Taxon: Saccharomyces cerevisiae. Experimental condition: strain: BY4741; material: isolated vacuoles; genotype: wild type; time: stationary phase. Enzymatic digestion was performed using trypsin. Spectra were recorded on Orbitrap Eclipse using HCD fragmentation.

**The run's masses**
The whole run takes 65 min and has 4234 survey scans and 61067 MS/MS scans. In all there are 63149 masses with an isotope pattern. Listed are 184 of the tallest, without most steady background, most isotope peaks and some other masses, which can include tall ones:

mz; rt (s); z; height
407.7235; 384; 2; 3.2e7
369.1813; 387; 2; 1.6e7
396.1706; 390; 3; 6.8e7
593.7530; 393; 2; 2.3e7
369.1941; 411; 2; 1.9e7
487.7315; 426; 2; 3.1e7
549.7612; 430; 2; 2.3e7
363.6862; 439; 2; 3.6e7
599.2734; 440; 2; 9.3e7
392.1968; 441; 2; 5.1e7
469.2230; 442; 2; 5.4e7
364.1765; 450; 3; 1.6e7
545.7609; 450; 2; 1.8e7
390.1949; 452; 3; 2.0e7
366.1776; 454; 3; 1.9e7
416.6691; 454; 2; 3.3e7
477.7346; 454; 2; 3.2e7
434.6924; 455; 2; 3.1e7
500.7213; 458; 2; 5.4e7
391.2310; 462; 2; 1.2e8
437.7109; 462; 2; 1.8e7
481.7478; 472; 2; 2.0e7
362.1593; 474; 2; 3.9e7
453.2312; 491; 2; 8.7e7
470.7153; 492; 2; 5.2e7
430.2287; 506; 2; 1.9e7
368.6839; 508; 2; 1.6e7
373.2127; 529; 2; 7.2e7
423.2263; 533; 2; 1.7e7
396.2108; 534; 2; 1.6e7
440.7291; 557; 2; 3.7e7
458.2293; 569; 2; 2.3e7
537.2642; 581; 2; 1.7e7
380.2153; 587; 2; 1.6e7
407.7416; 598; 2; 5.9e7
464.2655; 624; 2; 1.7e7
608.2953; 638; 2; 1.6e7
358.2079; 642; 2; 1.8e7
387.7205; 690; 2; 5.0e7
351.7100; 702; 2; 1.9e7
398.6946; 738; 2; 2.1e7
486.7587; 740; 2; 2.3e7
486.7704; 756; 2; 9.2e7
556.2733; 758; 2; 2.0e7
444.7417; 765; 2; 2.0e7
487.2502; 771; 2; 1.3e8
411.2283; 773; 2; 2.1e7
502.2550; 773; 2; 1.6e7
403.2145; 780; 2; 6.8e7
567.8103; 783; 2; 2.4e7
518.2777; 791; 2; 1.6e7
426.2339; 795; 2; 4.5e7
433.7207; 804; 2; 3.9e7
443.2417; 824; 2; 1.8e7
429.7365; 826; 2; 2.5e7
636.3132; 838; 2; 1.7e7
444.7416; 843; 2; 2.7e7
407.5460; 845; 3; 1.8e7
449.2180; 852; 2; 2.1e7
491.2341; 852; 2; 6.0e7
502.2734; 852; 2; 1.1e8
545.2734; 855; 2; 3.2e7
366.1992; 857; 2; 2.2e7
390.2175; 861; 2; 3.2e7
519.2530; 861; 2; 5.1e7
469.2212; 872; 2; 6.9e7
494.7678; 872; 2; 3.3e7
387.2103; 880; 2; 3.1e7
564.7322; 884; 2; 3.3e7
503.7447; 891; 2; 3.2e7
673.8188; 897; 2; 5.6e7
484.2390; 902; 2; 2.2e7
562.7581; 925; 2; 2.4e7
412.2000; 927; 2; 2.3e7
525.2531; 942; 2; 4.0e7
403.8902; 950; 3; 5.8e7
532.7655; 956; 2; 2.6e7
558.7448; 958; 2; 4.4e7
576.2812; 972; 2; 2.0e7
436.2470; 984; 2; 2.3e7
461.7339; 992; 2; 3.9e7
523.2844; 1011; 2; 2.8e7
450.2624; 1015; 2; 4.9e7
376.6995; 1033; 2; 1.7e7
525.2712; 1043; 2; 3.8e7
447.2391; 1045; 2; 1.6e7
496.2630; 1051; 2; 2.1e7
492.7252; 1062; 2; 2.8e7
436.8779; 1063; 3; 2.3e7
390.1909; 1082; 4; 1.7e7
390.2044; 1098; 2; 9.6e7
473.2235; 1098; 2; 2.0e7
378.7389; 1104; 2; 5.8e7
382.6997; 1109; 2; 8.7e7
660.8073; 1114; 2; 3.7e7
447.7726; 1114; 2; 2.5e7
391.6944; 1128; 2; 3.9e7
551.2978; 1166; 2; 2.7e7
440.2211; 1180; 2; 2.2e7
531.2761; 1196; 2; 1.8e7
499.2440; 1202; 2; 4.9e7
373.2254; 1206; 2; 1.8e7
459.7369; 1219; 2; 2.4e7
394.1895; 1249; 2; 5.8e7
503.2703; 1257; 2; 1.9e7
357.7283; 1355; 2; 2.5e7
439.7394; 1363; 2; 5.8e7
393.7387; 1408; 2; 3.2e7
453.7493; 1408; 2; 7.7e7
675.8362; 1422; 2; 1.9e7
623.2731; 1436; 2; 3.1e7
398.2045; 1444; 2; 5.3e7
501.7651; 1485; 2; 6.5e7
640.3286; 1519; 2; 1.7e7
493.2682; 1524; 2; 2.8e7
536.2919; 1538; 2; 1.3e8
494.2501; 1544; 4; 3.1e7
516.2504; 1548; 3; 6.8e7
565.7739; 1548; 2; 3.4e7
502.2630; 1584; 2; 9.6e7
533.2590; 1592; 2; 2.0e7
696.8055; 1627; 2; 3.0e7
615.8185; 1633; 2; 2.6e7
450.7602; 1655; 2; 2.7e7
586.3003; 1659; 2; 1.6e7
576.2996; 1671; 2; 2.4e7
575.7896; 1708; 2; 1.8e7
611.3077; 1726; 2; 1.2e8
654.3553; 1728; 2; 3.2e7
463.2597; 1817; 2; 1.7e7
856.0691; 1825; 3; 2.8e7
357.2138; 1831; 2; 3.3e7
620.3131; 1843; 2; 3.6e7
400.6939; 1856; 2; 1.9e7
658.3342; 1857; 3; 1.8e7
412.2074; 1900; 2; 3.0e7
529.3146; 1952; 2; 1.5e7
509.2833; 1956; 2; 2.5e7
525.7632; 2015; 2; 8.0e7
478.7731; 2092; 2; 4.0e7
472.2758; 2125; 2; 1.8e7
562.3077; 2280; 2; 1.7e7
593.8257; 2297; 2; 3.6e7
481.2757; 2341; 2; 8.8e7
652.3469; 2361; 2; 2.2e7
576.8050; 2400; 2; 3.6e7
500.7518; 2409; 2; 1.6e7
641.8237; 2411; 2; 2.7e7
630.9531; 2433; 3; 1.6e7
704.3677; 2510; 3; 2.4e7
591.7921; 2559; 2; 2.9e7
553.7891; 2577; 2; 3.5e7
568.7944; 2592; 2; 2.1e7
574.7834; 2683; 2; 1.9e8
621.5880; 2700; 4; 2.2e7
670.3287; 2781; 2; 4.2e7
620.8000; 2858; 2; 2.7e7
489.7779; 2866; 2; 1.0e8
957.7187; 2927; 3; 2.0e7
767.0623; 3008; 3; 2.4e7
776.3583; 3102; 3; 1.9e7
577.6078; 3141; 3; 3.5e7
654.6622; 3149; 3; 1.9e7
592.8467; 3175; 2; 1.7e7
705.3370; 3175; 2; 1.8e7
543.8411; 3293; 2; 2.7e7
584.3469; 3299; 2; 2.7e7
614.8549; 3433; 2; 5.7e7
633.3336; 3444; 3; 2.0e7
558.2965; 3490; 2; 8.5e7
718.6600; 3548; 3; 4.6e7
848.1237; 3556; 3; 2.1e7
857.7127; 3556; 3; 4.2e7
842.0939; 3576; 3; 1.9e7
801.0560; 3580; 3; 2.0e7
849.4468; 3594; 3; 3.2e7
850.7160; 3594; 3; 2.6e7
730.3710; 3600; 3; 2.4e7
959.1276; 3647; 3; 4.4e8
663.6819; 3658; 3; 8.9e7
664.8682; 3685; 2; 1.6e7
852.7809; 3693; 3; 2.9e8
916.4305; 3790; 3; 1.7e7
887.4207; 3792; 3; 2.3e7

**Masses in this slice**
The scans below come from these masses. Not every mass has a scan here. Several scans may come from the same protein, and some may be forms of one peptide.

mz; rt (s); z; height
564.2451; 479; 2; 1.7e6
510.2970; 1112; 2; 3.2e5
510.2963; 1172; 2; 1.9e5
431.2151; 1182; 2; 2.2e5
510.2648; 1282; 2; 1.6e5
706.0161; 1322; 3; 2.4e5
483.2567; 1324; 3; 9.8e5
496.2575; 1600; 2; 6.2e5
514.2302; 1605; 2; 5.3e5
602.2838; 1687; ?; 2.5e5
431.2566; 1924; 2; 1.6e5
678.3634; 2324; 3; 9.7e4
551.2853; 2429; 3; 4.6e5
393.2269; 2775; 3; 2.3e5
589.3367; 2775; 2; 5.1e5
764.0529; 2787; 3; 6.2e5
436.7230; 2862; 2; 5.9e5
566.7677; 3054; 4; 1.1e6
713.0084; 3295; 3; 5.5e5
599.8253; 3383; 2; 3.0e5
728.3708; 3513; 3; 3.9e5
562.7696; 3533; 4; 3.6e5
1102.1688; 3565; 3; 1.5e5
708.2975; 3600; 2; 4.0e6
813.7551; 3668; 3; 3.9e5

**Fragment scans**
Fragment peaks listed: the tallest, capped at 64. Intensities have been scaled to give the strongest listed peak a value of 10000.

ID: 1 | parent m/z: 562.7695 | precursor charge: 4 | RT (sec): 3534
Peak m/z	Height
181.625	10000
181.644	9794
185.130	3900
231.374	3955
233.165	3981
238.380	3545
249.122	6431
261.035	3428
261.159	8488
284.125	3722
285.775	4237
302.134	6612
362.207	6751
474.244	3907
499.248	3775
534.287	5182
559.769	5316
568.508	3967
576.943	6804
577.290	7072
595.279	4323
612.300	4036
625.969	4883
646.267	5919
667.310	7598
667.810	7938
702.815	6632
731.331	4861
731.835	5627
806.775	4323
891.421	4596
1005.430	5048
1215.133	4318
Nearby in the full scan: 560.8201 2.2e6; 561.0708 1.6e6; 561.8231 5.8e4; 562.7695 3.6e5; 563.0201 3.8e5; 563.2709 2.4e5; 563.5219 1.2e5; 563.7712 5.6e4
Fragment assignments: {"y4": 612.300, "y7": 1005.430, "y8^2+": 559.769, "y9^2+": 595.279, "y11^2+": 667.310, "y12^2+": 702.815, "y13^2+": 731.331, "y16^3+": 576.943, "y17^3+": 625.969, "y11^2+ isotope": 667.810, "y13^2+ isotope": 731.835}
Proposed peptides:
1. GSDIFPGLGAGSALDFMYHHR, probable
From: Inactive metallocarboxypeptidase ECM14 (ECM14, P38836)

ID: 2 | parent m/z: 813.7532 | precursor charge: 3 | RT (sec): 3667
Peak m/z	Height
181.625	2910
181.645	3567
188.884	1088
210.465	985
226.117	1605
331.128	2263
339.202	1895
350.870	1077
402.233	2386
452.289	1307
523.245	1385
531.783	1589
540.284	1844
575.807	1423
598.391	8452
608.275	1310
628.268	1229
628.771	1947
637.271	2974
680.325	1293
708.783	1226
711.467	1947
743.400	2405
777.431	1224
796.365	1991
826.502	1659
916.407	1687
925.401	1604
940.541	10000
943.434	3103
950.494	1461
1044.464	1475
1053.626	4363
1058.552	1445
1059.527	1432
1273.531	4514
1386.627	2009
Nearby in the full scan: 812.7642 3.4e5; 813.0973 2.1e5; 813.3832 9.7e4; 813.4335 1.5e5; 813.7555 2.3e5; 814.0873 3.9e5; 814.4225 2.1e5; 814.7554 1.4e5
Fragment assignments: {"y5": 598.391, "y6": 711.467, "y7": 826.502, "y8": 940.541, "y9": 1053.626, "b6": 608.275, "b8": 796.365, "b9": 943.434, "b10": 1044.464, "b12": 1273.531, "b12^2+": 637.271, "b13": 1386.627, "b9-H2O": 925.401, "b12-H2O^2+": 628.268, "b12-NH3^2+": 628.771, "int(PQ)": 226.117, "int(LPQ)": 339.202}
Proposed peptides:
1. NAHGVETSFTNDLLNDLPQLIK, probable
From: Cystathionine gamma-lyase (CYS3, P31373)

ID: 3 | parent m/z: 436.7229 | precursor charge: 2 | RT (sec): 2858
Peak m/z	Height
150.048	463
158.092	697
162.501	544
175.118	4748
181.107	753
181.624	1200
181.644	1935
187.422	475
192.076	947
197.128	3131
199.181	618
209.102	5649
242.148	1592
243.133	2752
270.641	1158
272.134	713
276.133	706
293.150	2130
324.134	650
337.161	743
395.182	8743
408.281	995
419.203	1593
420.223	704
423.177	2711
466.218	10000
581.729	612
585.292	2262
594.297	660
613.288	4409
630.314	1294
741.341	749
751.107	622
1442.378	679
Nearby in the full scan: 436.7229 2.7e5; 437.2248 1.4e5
Fragment assignments: {"b2": 209.102, "b3": 395.182, "b4": 466.218, "b5": 613.288, "b6": 741.341, "y2-H2O": 242.148, "y2-NH3": 243.133, "a2": 181.107, "a5": 585.292, "int(FQ)": 276.133}
Proposed peptides:
1. AHWAFQL, confident
From: Inactive metallocarboxypeptidase ECM14 (ECM14, P38836)

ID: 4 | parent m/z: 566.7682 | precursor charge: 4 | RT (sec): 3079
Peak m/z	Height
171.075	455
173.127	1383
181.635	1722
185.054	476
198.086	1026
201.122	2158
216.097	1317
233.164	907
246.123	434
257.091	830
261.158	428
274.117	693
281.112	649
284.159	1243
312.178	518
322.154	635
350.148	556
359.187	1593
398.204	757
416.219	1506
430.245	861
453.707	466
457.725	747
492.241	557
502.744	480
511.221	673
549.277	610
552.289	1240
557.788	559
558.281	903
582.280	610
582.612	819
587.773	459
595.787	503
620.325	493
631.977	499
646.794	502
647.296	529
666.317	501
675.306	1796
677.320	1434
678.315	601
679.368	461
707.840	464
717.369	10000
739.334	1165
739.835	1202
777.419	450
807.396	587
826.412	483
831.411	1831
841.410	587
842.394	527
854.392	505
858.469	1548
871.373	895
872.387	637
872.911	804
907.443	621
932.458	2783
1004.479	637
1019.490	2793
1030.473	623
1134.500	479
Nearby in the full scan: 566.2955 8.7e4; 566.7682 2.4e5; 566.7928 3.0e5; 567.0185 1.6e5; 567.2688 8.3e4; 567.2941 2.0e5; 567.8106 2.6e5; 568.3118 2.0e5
Against scan 1, this peptide measures about 15.99 Da heavier. Moved by the same mass, divided by the ion's charge: that scan's y11^2+ to 675.306, y13^2+ to 739.334, y16^3+ to 582.280.
Fragment assignments: {"y2": 312.178, "y6^2+": 453.707, "y7^2+": 511.221, "y8": 1134.500, "y10^2+": 646.794, "y11^2+": 675.306, "y13^2+": 739.334, "y16^2+": 872.911, "y16^3+": 582.280, "b9-H2O": 826.412, "y16^3+ isotope": 582.612, "y10^2+ isotope": 647.296, "y13^2+ isotope": 739.835}
Proposed peptides:
1. GSDIFPGLGAGSALDFM[Oxidation]YHHR, probable
From: Inactive metallocarboxypeptidase ECM14 (ECM14, P38836)

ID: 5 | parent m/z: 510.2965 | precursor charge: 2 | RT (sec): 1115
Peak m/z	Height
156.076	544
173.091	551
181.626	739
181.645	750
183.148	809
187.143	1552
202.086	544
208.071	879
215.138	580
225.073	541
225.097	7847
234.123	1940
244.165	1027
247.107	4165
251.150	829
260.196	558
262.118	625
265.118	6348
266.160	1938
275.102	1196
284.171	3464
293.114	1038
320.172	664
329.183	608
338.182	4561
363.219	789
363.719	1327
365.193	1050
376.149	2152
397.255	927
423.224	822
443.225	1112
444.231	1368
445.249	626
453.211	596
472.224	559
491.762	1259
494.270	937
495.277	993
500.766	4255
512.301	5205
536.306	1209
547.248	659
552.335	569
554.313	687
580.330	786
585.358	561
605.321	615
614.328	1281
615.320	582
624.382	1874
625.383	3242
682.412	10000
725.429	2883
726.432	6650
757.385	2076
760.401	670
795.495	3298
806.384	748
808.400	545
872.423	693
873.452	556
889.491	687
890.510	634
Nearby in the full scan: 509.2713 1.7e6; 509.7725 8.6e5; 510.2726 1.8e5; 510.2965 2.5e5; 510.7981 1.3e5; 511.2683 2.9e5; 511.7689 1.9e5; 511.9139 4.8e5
Fragment assignments: {"y2": 260.196, "y5": 585.358, "y6": 682.412, "y7": 795.495, "b2": 225.097, "b3": 338.182, "b7": 760.401, "b3-H2O": 320.172, "int(PPEV)": 423.224, "int(PPEVL)": 536.306}
Proposed peptides:
1. SHLPPEVLK, probable
From: Succinate dehydrogenase [ubiquinone] flavoprotein subunit, mitochondrial (SDH1, Q00711) (or a close relative)

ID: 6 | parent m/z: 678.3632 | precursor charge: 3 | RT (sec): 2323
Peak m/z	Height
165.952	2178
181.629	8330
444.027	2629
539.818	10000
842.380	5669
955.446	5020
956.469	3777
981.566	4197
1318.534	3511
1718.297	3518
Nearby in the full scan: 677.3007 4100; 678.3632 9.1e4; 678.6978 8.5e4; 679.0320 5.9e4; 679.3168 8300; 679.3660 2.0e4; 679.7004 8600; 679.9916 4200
Fragment assignments: {"y9": 981.566, "y10^2+": 539.818, "b8": 842.380, "b9": 955.446}
Proposed peptides:
1. DTGNHGFLLPPENIKPVGK, possible
From: Inactive metallocarboxypeptidase ECM14 (ECM14, P38836), if the peptide is right

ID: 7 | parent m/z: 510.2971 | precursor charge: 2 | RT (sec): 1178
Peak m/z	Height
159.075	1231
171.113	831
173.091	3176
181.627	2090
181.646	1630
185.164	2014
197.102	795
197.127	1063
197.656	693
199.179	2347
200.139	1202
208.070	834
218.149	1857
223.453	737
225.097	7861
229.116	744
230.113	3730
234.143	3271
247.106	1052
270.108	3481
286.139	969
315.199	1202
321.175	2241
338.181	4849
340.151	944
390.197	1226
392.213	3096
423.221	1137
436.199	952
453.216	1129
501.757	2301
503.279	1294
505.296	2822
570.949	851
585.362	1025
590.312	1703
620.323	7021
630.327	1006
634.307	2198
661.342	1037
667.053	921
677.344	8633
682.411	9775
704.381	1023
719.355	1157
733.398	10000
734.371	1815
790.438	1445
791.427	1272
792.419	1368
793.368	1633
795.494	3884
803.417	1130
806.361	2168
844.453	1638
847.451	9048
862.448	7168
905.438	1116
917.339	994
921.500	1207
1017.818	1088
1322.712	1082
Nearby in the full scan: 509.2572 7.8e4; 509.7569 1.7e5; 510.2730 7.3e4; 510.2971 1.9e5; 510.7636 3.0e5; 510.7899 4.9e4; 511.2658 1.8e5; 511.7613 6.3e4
The same precursor as scan 5. Shared peaks include that scan's b2, b3, y5, y6 and y7.
Fragment assignments: {"y5": 585.362, "y6": 682.411, "y7": 795.494, "b2": 225.097, "b3": 338.181, "a2": 197.102}
Proposed peptides:
1. SHLPPEVLK, confident
From: Succinate dehydrogenase [ubiquinone] flavoprotein subunit, mitochondrial (SDH1, Q00711) (or a close relative)

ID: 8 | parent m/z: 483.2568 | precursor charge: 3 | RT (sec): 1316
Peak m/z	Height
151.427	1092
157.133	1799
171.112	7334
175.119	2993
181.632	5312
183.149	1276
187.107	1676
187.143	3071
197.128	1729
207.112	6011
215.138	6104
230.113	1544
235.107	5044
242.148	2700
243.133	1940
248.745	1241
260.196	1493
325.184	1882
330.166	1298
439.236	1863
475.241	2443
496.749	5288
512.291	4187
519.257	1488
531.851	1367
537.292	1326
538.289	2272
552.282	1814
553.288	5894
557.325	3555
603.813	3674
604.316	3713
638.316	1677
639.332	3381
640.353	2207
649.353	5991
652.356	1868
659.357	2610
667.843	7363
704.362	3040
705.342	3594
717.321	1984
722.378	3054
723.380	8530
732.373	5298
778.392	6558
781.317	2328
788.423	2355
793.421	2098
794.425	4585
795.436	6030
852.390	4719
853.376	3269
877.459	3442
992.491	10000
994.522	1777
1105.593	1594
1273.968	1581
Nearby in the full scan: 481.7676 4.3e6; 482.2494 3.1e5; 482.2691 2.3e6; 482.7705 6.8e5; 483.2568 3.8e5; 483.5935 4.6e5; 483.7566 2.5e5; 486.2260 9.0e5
Fragment assignments: {"y1": 175.119, "y4": 512.291, "y5": 649.353, "y5^2+": 325.184, "y6": 778.392, "y7": 877.459, "y7^2+": 439.236, "y8": 992.491, "y8^2+": 496.749, "y9^2+": 553.288, "y10^2+": 603.813, "y11^2+": 639.332, "y12^2+": 667.843, "b2": 171.112, "b3": 242.148, "b7-H2O": 652.356, "int(GAT)": 230.113, "int(TID)": 330.166, "int(HSHL)": 475.241, "y10^2+ isotope": 604.316}
Proposed peptides:
1. LGATIDVEHSHLR, confident
From: GTP-binding protein GTR1 (GTR1, Q00582)

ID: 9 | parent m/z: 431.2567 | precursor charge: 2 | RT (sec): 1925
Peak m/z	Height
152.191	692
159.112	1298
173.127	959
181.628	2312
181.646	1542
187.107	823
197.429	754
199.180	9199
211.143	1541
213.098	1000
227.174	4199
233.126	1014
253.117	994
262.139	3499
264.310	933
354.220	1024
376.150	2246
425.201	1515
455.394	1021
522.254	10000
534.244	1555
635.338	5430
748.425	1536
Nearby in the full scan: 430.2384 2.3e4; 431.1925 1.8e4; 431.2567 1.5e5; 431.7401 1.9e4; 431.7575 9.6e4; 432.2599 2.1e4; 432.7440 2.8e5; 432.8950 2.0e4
Fragment assignments: {"y2": 262.139, "y3": 425.201, "y4": 522.254, "y5": 635.338, "y6": 748.425, "b2": 227.174, "y4-NH3^2+": 253.117, "a2": 199.180, "int(IP)": 211.143, "int(PYD)": 376.150}
Proposed peptides:
1. LIIPYDK, confident
From: Ribosome biogenesis protein MAK21 (MAK21, Q12176)

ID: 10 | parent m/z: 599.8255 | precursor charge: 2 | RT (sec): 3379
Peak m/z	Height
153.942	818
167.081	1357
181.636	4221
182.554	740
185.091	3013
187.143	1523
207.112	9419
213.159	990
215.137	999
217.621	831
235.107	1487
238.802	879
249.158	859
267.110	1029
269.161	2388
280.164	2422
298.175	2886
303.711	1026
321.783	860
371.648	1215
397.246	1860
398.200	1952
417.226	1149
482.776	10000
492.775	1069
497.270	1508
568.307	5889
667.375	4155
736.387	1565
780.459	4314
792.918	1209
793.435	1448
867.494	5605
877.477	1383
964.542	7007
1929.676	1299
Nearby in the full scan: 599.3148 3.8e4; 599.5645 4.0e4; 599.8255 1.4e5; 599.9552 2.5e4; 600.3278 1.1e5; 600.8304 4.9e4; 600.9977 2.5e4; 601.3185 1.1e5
Fragment assignments: {"y2": 269.161, "y3": 398.200, "y4": 497.270, "y5": 568.307, "y6": 667.375, "y7": 780.459, "y8": 867.494, "y9": 964.542, "y9^2+": 482.776, "b2": 235.107, "a2": 207.112, "int(PS-H2O)": 167.081, "int(PS)": 185.091, "int(LV)": 213.159, "int(EH)": 267.110, "int(PSL-H2O)": 280.164, "int(PSL)": 298.175, "int(PSLV)": 397.246}
Proposed peptides:
1. SFPSLVAVEHL, confident
From: Inactive metallocarboxypeptidase ECM14 (ECM14, P38836)

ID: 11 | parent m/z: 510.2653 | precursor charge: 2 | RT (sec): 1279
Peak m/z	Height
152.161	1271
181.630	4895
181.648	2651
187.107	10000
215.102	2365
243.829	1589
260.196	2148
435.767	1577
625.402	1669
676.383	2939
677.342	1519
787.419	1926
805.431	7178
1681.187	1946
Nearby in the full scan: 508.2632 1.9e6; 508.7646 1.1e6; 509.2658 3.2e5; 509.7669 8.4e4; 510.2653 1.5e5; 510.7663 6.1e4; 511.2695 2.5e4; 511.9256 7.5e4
Fragment assignments: {"y2": 260.196, "y6": 676.383, "y7": 805.431, "b2": 215.102, "y7-H2O": 787.419, "a2": 187.107}
Proposed peptides:
1. DVESTEVLK, probable
From: GTP-binding protein GTR1 (GTR1, Q00582)

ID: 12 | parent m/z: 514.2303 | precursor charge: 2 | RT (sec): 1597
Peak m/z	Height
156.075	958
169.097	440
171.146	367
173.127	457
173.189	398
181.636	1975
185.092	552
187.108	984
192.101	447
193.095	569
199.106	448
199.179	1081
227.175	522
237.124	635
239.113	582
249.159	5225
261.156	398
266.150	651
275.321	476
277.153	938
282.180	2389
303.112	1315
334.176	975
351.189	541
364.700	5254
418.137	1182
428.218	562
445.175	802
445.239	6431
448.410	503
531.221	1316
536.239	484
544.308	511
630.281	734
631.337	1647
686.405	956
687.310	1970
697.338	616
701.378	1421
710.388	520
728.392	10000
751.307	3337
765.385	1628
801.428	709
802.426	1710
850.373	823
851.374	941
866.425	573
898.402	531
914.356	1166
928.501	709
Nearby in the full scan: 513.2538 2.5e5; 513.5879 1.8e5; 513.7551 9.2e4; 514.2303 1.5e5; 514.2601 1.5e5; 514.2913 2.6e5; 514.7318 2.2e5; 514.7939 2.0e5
Fragment assignments: {"y1": 156.075, "y2": 303.112, "y3": 418.137, "y4": 531.221, "y6": 751.307, "y7": 914.356, "b2": 277.153, "b3": 334.176, "y2-CH4SO": 239.113, "y5-CH4SO": 630.281, "y6-CH4SO": 687.310, "y7-CH4SO": 850.373, "a2": 249.159}
Proposed peptides:
1. IYGYIDM[Oxidation]H, confident
From: Inactive metallocarboxypeptidase ECM14 (ECM14, P38836)

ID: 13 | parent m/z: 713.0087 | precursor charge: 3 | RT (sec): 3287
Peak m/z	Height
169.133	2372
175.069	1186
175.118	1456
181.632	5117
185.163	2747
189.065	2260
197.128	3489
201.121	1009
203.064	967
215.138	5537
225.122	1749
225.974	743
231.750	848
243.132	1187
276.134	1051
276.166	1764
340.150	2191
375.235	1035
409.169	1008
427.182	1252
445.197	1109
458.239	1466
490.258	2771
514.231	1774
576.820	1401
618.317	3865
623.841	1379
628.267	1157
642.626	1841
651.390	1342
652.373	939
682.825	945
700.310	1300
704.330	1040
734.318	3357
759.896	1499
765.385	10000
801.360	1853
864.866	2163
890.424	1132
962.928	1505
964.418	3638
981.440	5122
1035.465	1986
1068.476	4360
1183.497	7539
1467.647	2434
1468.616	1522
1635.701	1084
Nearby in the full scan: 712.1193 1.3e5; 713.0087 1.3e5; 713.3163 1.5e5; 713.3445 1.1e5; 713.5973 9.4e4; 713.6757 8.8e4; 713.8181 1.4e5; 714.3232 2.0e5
Fragment assignments: {"y1": 175.118, "y4": 514.231, "y5": 700.310, "y6": 801.360, "y7": 964.418, "y8": 1035.465, "y10^2+": 628.267, "y12": 1467.647, "y12^2+": 734.318, "y14^2+": 864.866, "y16^2+": 962.928, "b6-H2O": 652.373, "a2": 185.163, "int(PVFN)": 458.239}
Proposed peptides:
1. VIPVFNPDGYAYTWSHDR, confident
From: Inactive metallocarboxypeptidase ECM14 (ECM14, P38836)

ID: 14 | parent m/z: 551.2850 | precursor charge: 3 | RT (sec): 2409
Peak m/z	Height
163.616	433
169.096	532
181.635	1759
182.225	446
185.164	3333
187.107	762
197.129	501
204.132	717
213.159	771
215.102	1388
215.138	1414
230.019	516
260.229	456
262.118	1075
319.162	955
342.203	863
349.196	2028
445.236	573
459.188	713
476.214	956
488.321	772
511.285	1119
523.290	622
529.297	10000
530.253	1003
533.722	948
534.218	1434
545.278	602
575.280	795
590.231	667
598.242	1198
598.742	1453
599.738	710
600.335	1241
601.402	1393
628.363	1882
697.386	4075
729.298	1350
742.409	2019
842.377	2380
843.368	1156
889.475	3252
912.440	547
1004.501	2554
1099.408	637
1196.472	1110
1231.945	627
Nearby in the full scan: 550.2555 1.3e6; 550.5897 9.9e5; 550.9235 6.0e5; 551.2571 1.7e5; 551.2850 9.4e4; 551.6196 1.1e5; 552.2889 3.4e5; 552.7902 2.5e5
Fragment assignments: {"y5": 600.335, "y6": 697.386, "y6^2+": 349.196, "b7": 729.298, "b8": 842.377, "b11^2+": 575.280, "parent-H2O^3+": 545.278}
Proposed peptides:
1. DTGNHGFLLPPENIK, probable
From: Inactive metallocarboxypeptidase ECM14 (ECM14, P38836)

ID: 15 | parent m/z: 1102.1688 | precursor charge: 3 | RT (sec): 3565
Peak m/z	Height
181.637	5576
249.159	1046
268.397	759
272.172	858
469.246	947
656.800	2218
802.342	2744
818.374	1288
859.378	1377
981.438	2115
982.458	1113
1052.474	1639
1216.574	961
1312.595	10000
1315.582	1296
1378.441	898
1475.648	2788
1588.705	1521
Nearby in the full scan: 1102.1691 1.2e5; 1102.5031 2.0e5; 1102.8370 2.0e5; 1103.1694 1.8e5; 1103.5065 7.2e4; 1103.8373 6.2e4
Fragment assignments: {"y2": 272.172, "y7": 818.374, "y8": 981.438, "y9": 1052.474, "y11": 1312.595, "y11^2+": 656.800, "y12": 1475.648, "y13": 1588.705, "b13^2+": 802.342, "a2": 249.159}
Proposed peptides:
1. IYGYIDM[Oxidation]HSYSQEILYPYAYSC[Carbamidomethyl]DALPR, probable
From: Inactive metallocarboxypeptidase ECM14 (ECM14, P38836)

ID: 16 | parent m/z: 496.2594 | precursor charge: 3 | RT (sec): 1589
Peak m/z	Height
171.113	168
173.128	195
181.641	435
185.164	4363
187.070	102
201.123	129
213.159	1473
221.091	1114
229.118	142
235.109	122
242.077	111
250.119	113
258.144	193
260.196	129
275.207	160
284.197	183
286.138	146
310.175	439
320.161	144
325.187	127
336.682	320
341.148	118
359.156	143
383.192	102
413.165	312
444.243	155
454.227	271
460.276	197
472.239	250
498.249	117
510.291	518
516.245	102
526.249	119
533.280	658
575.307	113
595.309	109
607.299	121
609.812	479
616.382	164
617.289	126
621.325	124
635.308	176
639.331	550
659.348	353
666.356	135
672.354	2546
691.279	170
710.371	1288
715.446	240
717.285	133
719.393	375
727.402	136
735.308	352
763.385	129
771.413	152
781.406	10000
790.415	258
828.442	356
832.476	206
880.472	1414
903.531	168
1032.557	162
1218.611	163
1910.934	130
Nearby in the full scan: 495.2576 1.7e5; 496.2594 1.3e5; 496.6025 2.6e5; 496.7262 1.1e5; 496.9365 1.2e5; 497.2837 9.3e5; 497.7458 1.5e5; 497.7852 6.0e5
Fragment assignments: nothing assigned
Proposed peptides: unknown
Some peaks fit a peptide that may have been co-isolated: YGVPDAELK (2+), giving b2 221.091, y2 260.196, b3 320.161, y4 460.276, y5 575.307, y6 672.354, y8 828.442

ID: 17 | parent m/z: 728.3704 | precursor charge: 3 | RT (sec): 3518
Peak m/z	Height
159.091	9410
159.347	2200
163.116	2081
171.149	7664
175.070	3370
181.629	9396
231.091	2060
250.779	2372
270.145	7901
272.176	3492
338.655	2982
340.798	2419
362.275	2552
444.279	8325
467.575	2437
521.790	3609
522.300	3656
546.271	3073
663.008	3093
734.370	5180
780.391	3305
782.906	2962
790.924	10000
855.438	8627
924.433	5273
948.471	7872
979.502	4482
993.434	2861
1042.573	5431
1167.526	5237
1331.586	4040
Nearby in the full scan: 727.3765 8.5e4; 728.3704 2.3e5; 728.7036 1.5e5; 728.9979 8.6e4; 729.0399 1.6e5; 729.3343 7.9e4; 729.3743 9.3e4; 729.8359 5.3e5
Fragment assignments: {"y4": 444.279, "y8": 979.502, "y12^2+": 734.370, "y13^2+": 790.924, "y14^2+": 855.438, "y15^2+": 948.471, "b2": 175.070, "b3-H2O": 270.145, "imm W": 159.091}
Proposed peptides:
1. SSLWEINNFINHFHPTVK, probable
From: Ribosome biogenesis protein MAK21 (MAK21, Q12176)

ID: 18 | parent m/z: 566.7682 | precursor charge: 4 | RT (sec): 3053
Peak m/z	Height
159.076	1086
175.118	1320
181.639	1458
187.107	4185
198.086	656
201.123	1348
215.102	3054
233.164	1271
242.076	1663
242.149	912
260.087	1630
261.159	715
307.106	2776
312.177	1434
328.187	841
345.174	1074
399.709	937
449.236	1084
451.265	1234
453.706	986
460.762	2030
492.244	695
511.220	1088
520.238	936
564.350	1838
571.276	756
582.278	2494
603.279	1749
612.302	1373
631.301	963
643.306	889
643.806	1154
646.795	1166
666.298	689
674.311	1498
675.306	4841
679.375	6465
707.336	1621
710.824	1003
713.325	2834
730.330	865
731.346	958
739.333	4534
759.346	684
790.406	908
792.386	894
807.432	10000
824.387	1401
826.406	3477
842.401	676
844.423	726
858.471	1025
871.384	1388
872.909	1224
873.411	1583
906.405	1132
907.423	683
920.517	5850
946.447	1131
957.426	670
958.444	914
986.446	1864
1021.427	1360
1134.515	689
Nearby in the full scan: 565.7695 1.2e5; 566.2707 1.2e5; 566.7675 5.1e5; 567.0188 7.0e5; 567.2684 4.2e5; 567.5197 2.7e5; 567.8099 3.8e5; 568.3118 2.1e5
Same precursor as scan 4 and at about the same time. Shared peaks include that scan's y6^2+, y7^2+, y8, y10^2+, y11^2+, y13^2+, y16^2+ and y16^3+.
Fragment assignments: {"y1": 175.118, "y2": 312.177, "y3": 449.236, "y4": 612.302, "y6": 906.405, "y6^2+": 453.706, "y7": 1021.427, "y7^2+": 511.220, "y8": 1134.515, "y9^2+": 603.279, "y10^2+": 646.795, "y11^2+": 675.306, "y12^2+": 710.824, "y13^2+": 739.333, "y15^2+": 824.387, "y16^2+": 872.909, "y16^3+": 582.278, "y17^2+": 946.447, "y17^3+": 631.301, "y19^3+": 707.336, "b3": 260.087, "b5": 520.238, "b7": 674.311, "b9": 844.423, "y6-CH4SO": 842.401, "y7-CH4SO": 957.426, "y9-CH4SO^2+": 571.276, "y11-CH4SO^2+": 643.306, "y11-H2O^2+": 666.298, "y13-H2O^2+": 730.330, "y15-CH4SO^2+": 792.386, "b3-H2O": 242.076, "b9-H2O": 826.406, "a5": 492.244, "int(SA)": 159.076, "int(IF-CO)": 233.164, "int(LGA)": 242.149, "int(IF)": 261.159, "y11-CH4SO^2+ isotope": 643.806, "y16^2+ isotope": 873.411}
Proposed peptides:
1. GSDIFPGLGAGSALDFM[Oxidation]YHHR, confident
From: Inactive metallocarboxypeptidase ECM14 (ECM14, P38836)

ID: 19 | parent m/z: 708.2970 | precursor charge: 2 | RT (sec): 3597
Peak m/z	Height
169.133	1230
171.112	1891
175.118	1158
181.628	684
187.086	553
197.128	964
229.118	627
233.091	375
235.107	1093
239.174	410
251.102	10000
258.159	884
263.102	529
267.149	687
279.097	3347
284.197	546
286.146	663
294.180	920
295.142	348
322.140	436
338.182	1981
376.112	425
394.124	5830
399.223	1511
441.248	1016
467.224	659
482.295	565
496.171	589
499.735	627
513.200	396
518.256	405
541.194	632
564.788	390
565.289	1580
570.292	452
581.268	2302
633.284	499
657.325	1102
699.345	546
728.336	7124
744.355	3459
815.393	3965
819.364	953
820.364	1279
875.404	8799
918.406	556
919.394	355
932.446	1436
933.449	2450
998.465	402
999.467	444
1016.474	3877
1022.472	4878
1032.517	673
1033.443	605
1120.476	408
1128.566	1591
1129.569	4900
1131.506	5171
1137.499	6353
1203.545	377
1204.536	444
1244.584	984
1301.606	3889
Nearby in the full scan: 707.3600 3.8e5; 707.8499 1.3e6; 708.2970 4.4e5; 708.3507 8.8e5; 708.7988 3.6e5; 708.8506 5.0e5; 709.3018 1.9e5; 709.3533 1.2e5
Fragment assignments: {"y1": 175.118, "y2": 338.182, "y3": 467.224, "y4": 581.268, "y5": 728.336, "y6": 875.404, "y7": 1022.472, "y8": 1137.499, "b2": 279.097, "b3": 394.124, "b4": 541.194, "y8-NH3": 1120.476, "b3-H2O": 376.112, "a2": 251.102, "a4": 513.200, "int(DF-CO)": 235.107, "int(DF)": 263.102, "int(FF-CO)": 267.149, "int(FF)": 295.142}
Proposed peptides:
1. DYDFFFNEYR, confident
From: Inactive metallocarboxypeptidase ECM14 (ECM14, P38836)

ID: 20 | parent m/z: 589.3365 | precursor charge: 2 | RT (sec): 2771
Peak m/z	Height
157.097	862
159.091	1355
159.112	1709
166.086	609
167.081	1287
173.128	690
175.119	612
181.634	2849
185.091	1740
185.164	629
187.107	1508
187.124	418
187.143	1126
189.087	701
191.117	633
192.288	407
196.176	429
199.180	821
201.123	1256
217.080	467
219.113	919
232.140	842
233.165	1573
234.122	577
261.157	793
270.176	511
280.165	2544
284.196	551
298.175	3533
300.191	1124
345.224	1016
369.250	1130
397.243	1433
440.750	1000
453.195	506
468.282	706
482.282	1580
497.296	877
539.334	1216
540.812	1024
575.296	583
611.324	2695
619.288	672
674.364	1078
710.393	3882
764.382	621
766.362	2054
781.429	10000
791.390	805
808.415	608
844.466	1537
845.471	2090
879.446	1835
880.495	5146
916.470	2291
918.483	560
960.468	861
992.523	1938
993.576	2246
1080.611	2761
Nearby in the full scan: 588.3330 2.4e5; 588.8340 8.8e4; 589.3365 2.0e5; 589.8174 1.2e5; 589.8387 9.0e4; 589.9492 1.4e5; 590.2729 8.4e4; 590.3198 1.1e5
Fragment assignments: {"y1": 175.119, "y2": 232.140, "y3": 345.224, "y4": 482.282, "y5": 611.324, "y6": 710.393, "y7": 781.429, "y8": 880.495, "y8^2+": 440.750, "y9": 993.576, "y9^2+": 497.296, "y10": 1080.611, "y10^2+": 540.812, "b2": 185.091, "b3": 298.175, "b4": 397.243, "b5": 468.282, "b2-H2O": 167.081, "b3-H2O": 280.165, "a2": 157.097, "a4": 369.250, "int(SL-CO)": 173.128, "int(SL)": 201.123, "int(LVA)": 284.196, "int(SLV)": 300.191}
Proposed peptides:
1. PSLVAVEHLGR, confident
From: Inactive metallocarboxypeptidase ECM14 (ECM14, P38836)

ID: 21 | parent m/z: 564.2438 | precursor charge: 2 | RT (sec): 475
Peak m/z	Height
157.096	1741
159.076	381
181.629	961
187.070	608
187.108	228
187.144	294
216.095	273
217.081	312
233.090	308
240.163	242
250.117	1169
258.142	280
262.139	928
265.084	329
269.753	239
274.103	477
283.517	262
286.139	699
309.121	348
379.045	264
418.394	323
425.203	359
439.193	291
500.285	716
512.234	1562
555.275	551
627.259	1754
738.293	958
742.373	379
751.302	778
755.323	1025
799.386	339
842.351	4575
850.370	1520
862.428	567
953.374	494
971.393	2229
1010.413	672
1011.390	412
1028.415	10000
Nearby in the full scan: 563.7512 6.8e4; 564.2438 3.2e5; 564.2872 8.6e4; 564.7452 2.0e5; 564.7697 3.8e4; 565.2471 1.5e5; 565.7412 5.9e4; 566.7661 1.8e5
Fragment assignments: {"y2": 262.139, "y3": 425.203, "y4": 512.234, "y5": 627.259, "y6": 755.323, "y7": 842.351, "y8": 971.393, "y9": 1028.415, "b2": 157.096, "b3": 286.139, "y6-NH3": 738.293, "y8-H2O": 953.374, "y9-NH3": 1011.390, "a3": 258.142, "int(GE-CO)": 159.076, "int(GE)": 187.070, "int(SQ)": 216.095, "int(ES)": 217.081, "int(GES)": 274.103}
Proposed peptides:
1. VGESQDSYDK, confident
From: Phosphoribosylaminoimidazole-succinocarboxamide synthase (ADE1, P27616)

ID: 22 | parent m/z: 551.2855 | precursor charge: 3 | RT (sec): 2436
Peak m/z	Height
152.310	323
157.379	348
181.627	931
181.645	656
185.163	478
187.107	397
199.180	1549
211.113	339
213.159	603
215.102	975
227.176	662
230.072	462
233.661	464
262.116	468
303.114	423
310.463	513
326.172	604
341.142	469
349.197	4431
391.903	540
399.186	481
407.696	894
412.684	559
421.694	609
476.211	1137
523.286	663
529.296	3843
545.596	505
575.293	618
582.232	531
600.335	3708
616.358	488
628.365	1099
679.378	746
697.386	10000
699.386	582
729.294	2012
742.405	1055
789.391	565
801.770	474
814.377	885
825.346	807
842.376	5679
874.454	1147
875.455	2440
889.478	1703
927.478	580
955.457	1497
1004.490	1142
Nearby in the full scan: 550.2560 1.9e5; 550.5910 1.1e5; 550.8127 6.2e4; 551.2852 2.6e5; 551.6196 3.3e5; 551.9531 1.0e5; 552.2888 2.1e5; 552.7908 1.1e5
The same precursor as scan 14 and at about the same time. The peaks in common include that scan's b7, b8, b11^2+, y5, y6 and y6^2+.
Fragment assignments: {"y5": 600.335, "y6": 697.386, "y6^2+": 349.197, "b6": 582.232, "b7": 729.294, "b8": 842.376, "b8^2+": 421.694, "b9": 955.457, "b11^2+": 575.293, "y6-H2O": 679.378, "b8-NH3": 825.346, "b8-H2O^2+": 412.684, "int(LL-CO)": 199.180, "int(LL)": 227.176}
Proposed peptides:
1. DTGNHGFLLPPENIK, probable
From: Inactive metallocarboxypeptidase ECM14 (ECM14, P38836)

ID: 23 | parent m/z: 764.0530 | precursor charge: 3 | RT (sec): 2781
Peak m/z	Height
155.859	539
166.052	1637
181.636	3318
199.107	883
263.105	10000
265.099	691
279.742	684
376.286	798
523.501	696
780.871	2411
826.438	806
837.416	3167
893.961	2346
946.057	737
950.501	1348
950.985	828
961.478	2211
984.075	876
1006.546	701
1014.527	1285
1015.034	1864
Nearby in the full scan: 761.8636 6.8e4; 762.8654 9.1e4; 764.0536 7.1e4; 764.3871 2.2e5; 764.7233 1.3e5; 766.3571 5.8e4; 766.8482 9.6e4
Fragment assignments: {"y1": 166.052, "y2": 263.105, "b8": 961.478, "b14^2+": 780.871, "b15^2+": 837.416, "b16^2+": 893.961, "b17^2+": 950.501, "b18^2+": 1014.527, "y2-CH4SO": 199.107, "b18^2+ isotope": 1015.034}
Proposed peptides:
1. HNRPEVEVPNTSAELLLQPM[Oxidation], probable
From: Actin-related protein 2/3 complex subunit 4 (ARC19, P33204)

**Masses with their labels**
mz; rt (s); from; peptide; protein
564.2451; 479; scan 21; VGESQDSYDK; ADE1
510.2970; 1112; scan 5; SHLPPEVLK; SDH1 (or a close relative)
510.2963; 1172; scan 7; SHLPPEVLK; SDH1 (or a close relative)
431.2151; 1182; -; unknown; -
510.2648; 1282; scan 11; DVESTEVLK; GTR1
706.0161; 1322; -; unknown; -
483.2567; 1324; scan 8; LGATIDVEHSHLR; GTR1
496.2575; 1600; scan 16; unknown; -
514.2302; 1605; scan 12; IYGYIDM[Oxidation]H; ECM14
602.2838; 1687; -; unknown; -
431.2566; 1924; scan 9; LIIPYDK; MAK21
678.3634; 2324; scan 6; DTGNHGFLLPPENIKPVGK (uncertain); ECM14, if the peptide is right
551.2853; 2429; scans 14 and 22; DTGNHGFLLPPENIK; ECM14
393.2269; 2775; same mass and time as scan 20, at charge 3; PSLVAVEHLGR; ECM14
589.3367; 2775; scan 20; PSLVAVEHLGR; ECM14
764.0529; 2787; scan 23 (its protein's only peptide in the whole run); HNRPEVEVPNTSAELLLQPM[Oxidation]; ARC19 (rests on one peptide)
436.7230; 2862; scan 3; AHWAFQL; ECM14
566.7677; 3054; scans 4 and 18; GSDIFPGLGAGSALDFM[Oxidation]YHHR; ECM14
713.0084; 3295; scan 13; VIPVFNPDGYAYTWSHDR; ECM14
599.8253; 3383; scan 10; SFPSLVAVEHL; ECM14
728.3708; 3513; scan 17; SSLWEINNFINHFHPTVK; MAK21
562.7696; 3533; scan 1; GSDIFPGLGAGSALDFMYHHR; ECM14
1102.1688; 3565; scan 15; IYGYIDM[Oxidation]HSYSQEILYPYAYSC[Carbamidomethyl]DALPR; ECM14
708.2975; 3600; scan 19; DYDFFFNEYR; ECM14
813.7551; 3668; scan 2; NAHGVETSFTNDLLNDLPQLIK; CYS3

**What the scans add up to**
- Scans 1, 3, 4, 10, 12, 13, 14, 15, 18, 19, 20 and 22: 9 peptides of Inactive metallocarboxypeptidase ECM14 (ECM14, P38836). These scans cover residues 113-122, 137-149, 220-237, 303-329, 363-390 and 394-408 of its 430 residues. Scan 6 may belong here too.
- Scans 8 and 11: 2 peptides of GTP-binding protein GTR1 (GTR1, Q00582). These scans cover residues 38-50 and 92-100 of its 310 residues.
- Scans 9 and 17: 2 peptides of Ribosome biogenesis protein MAK21 (MAK21, Q12176). These scans cover residues 211-217 and 741-758 of its 1025 residues.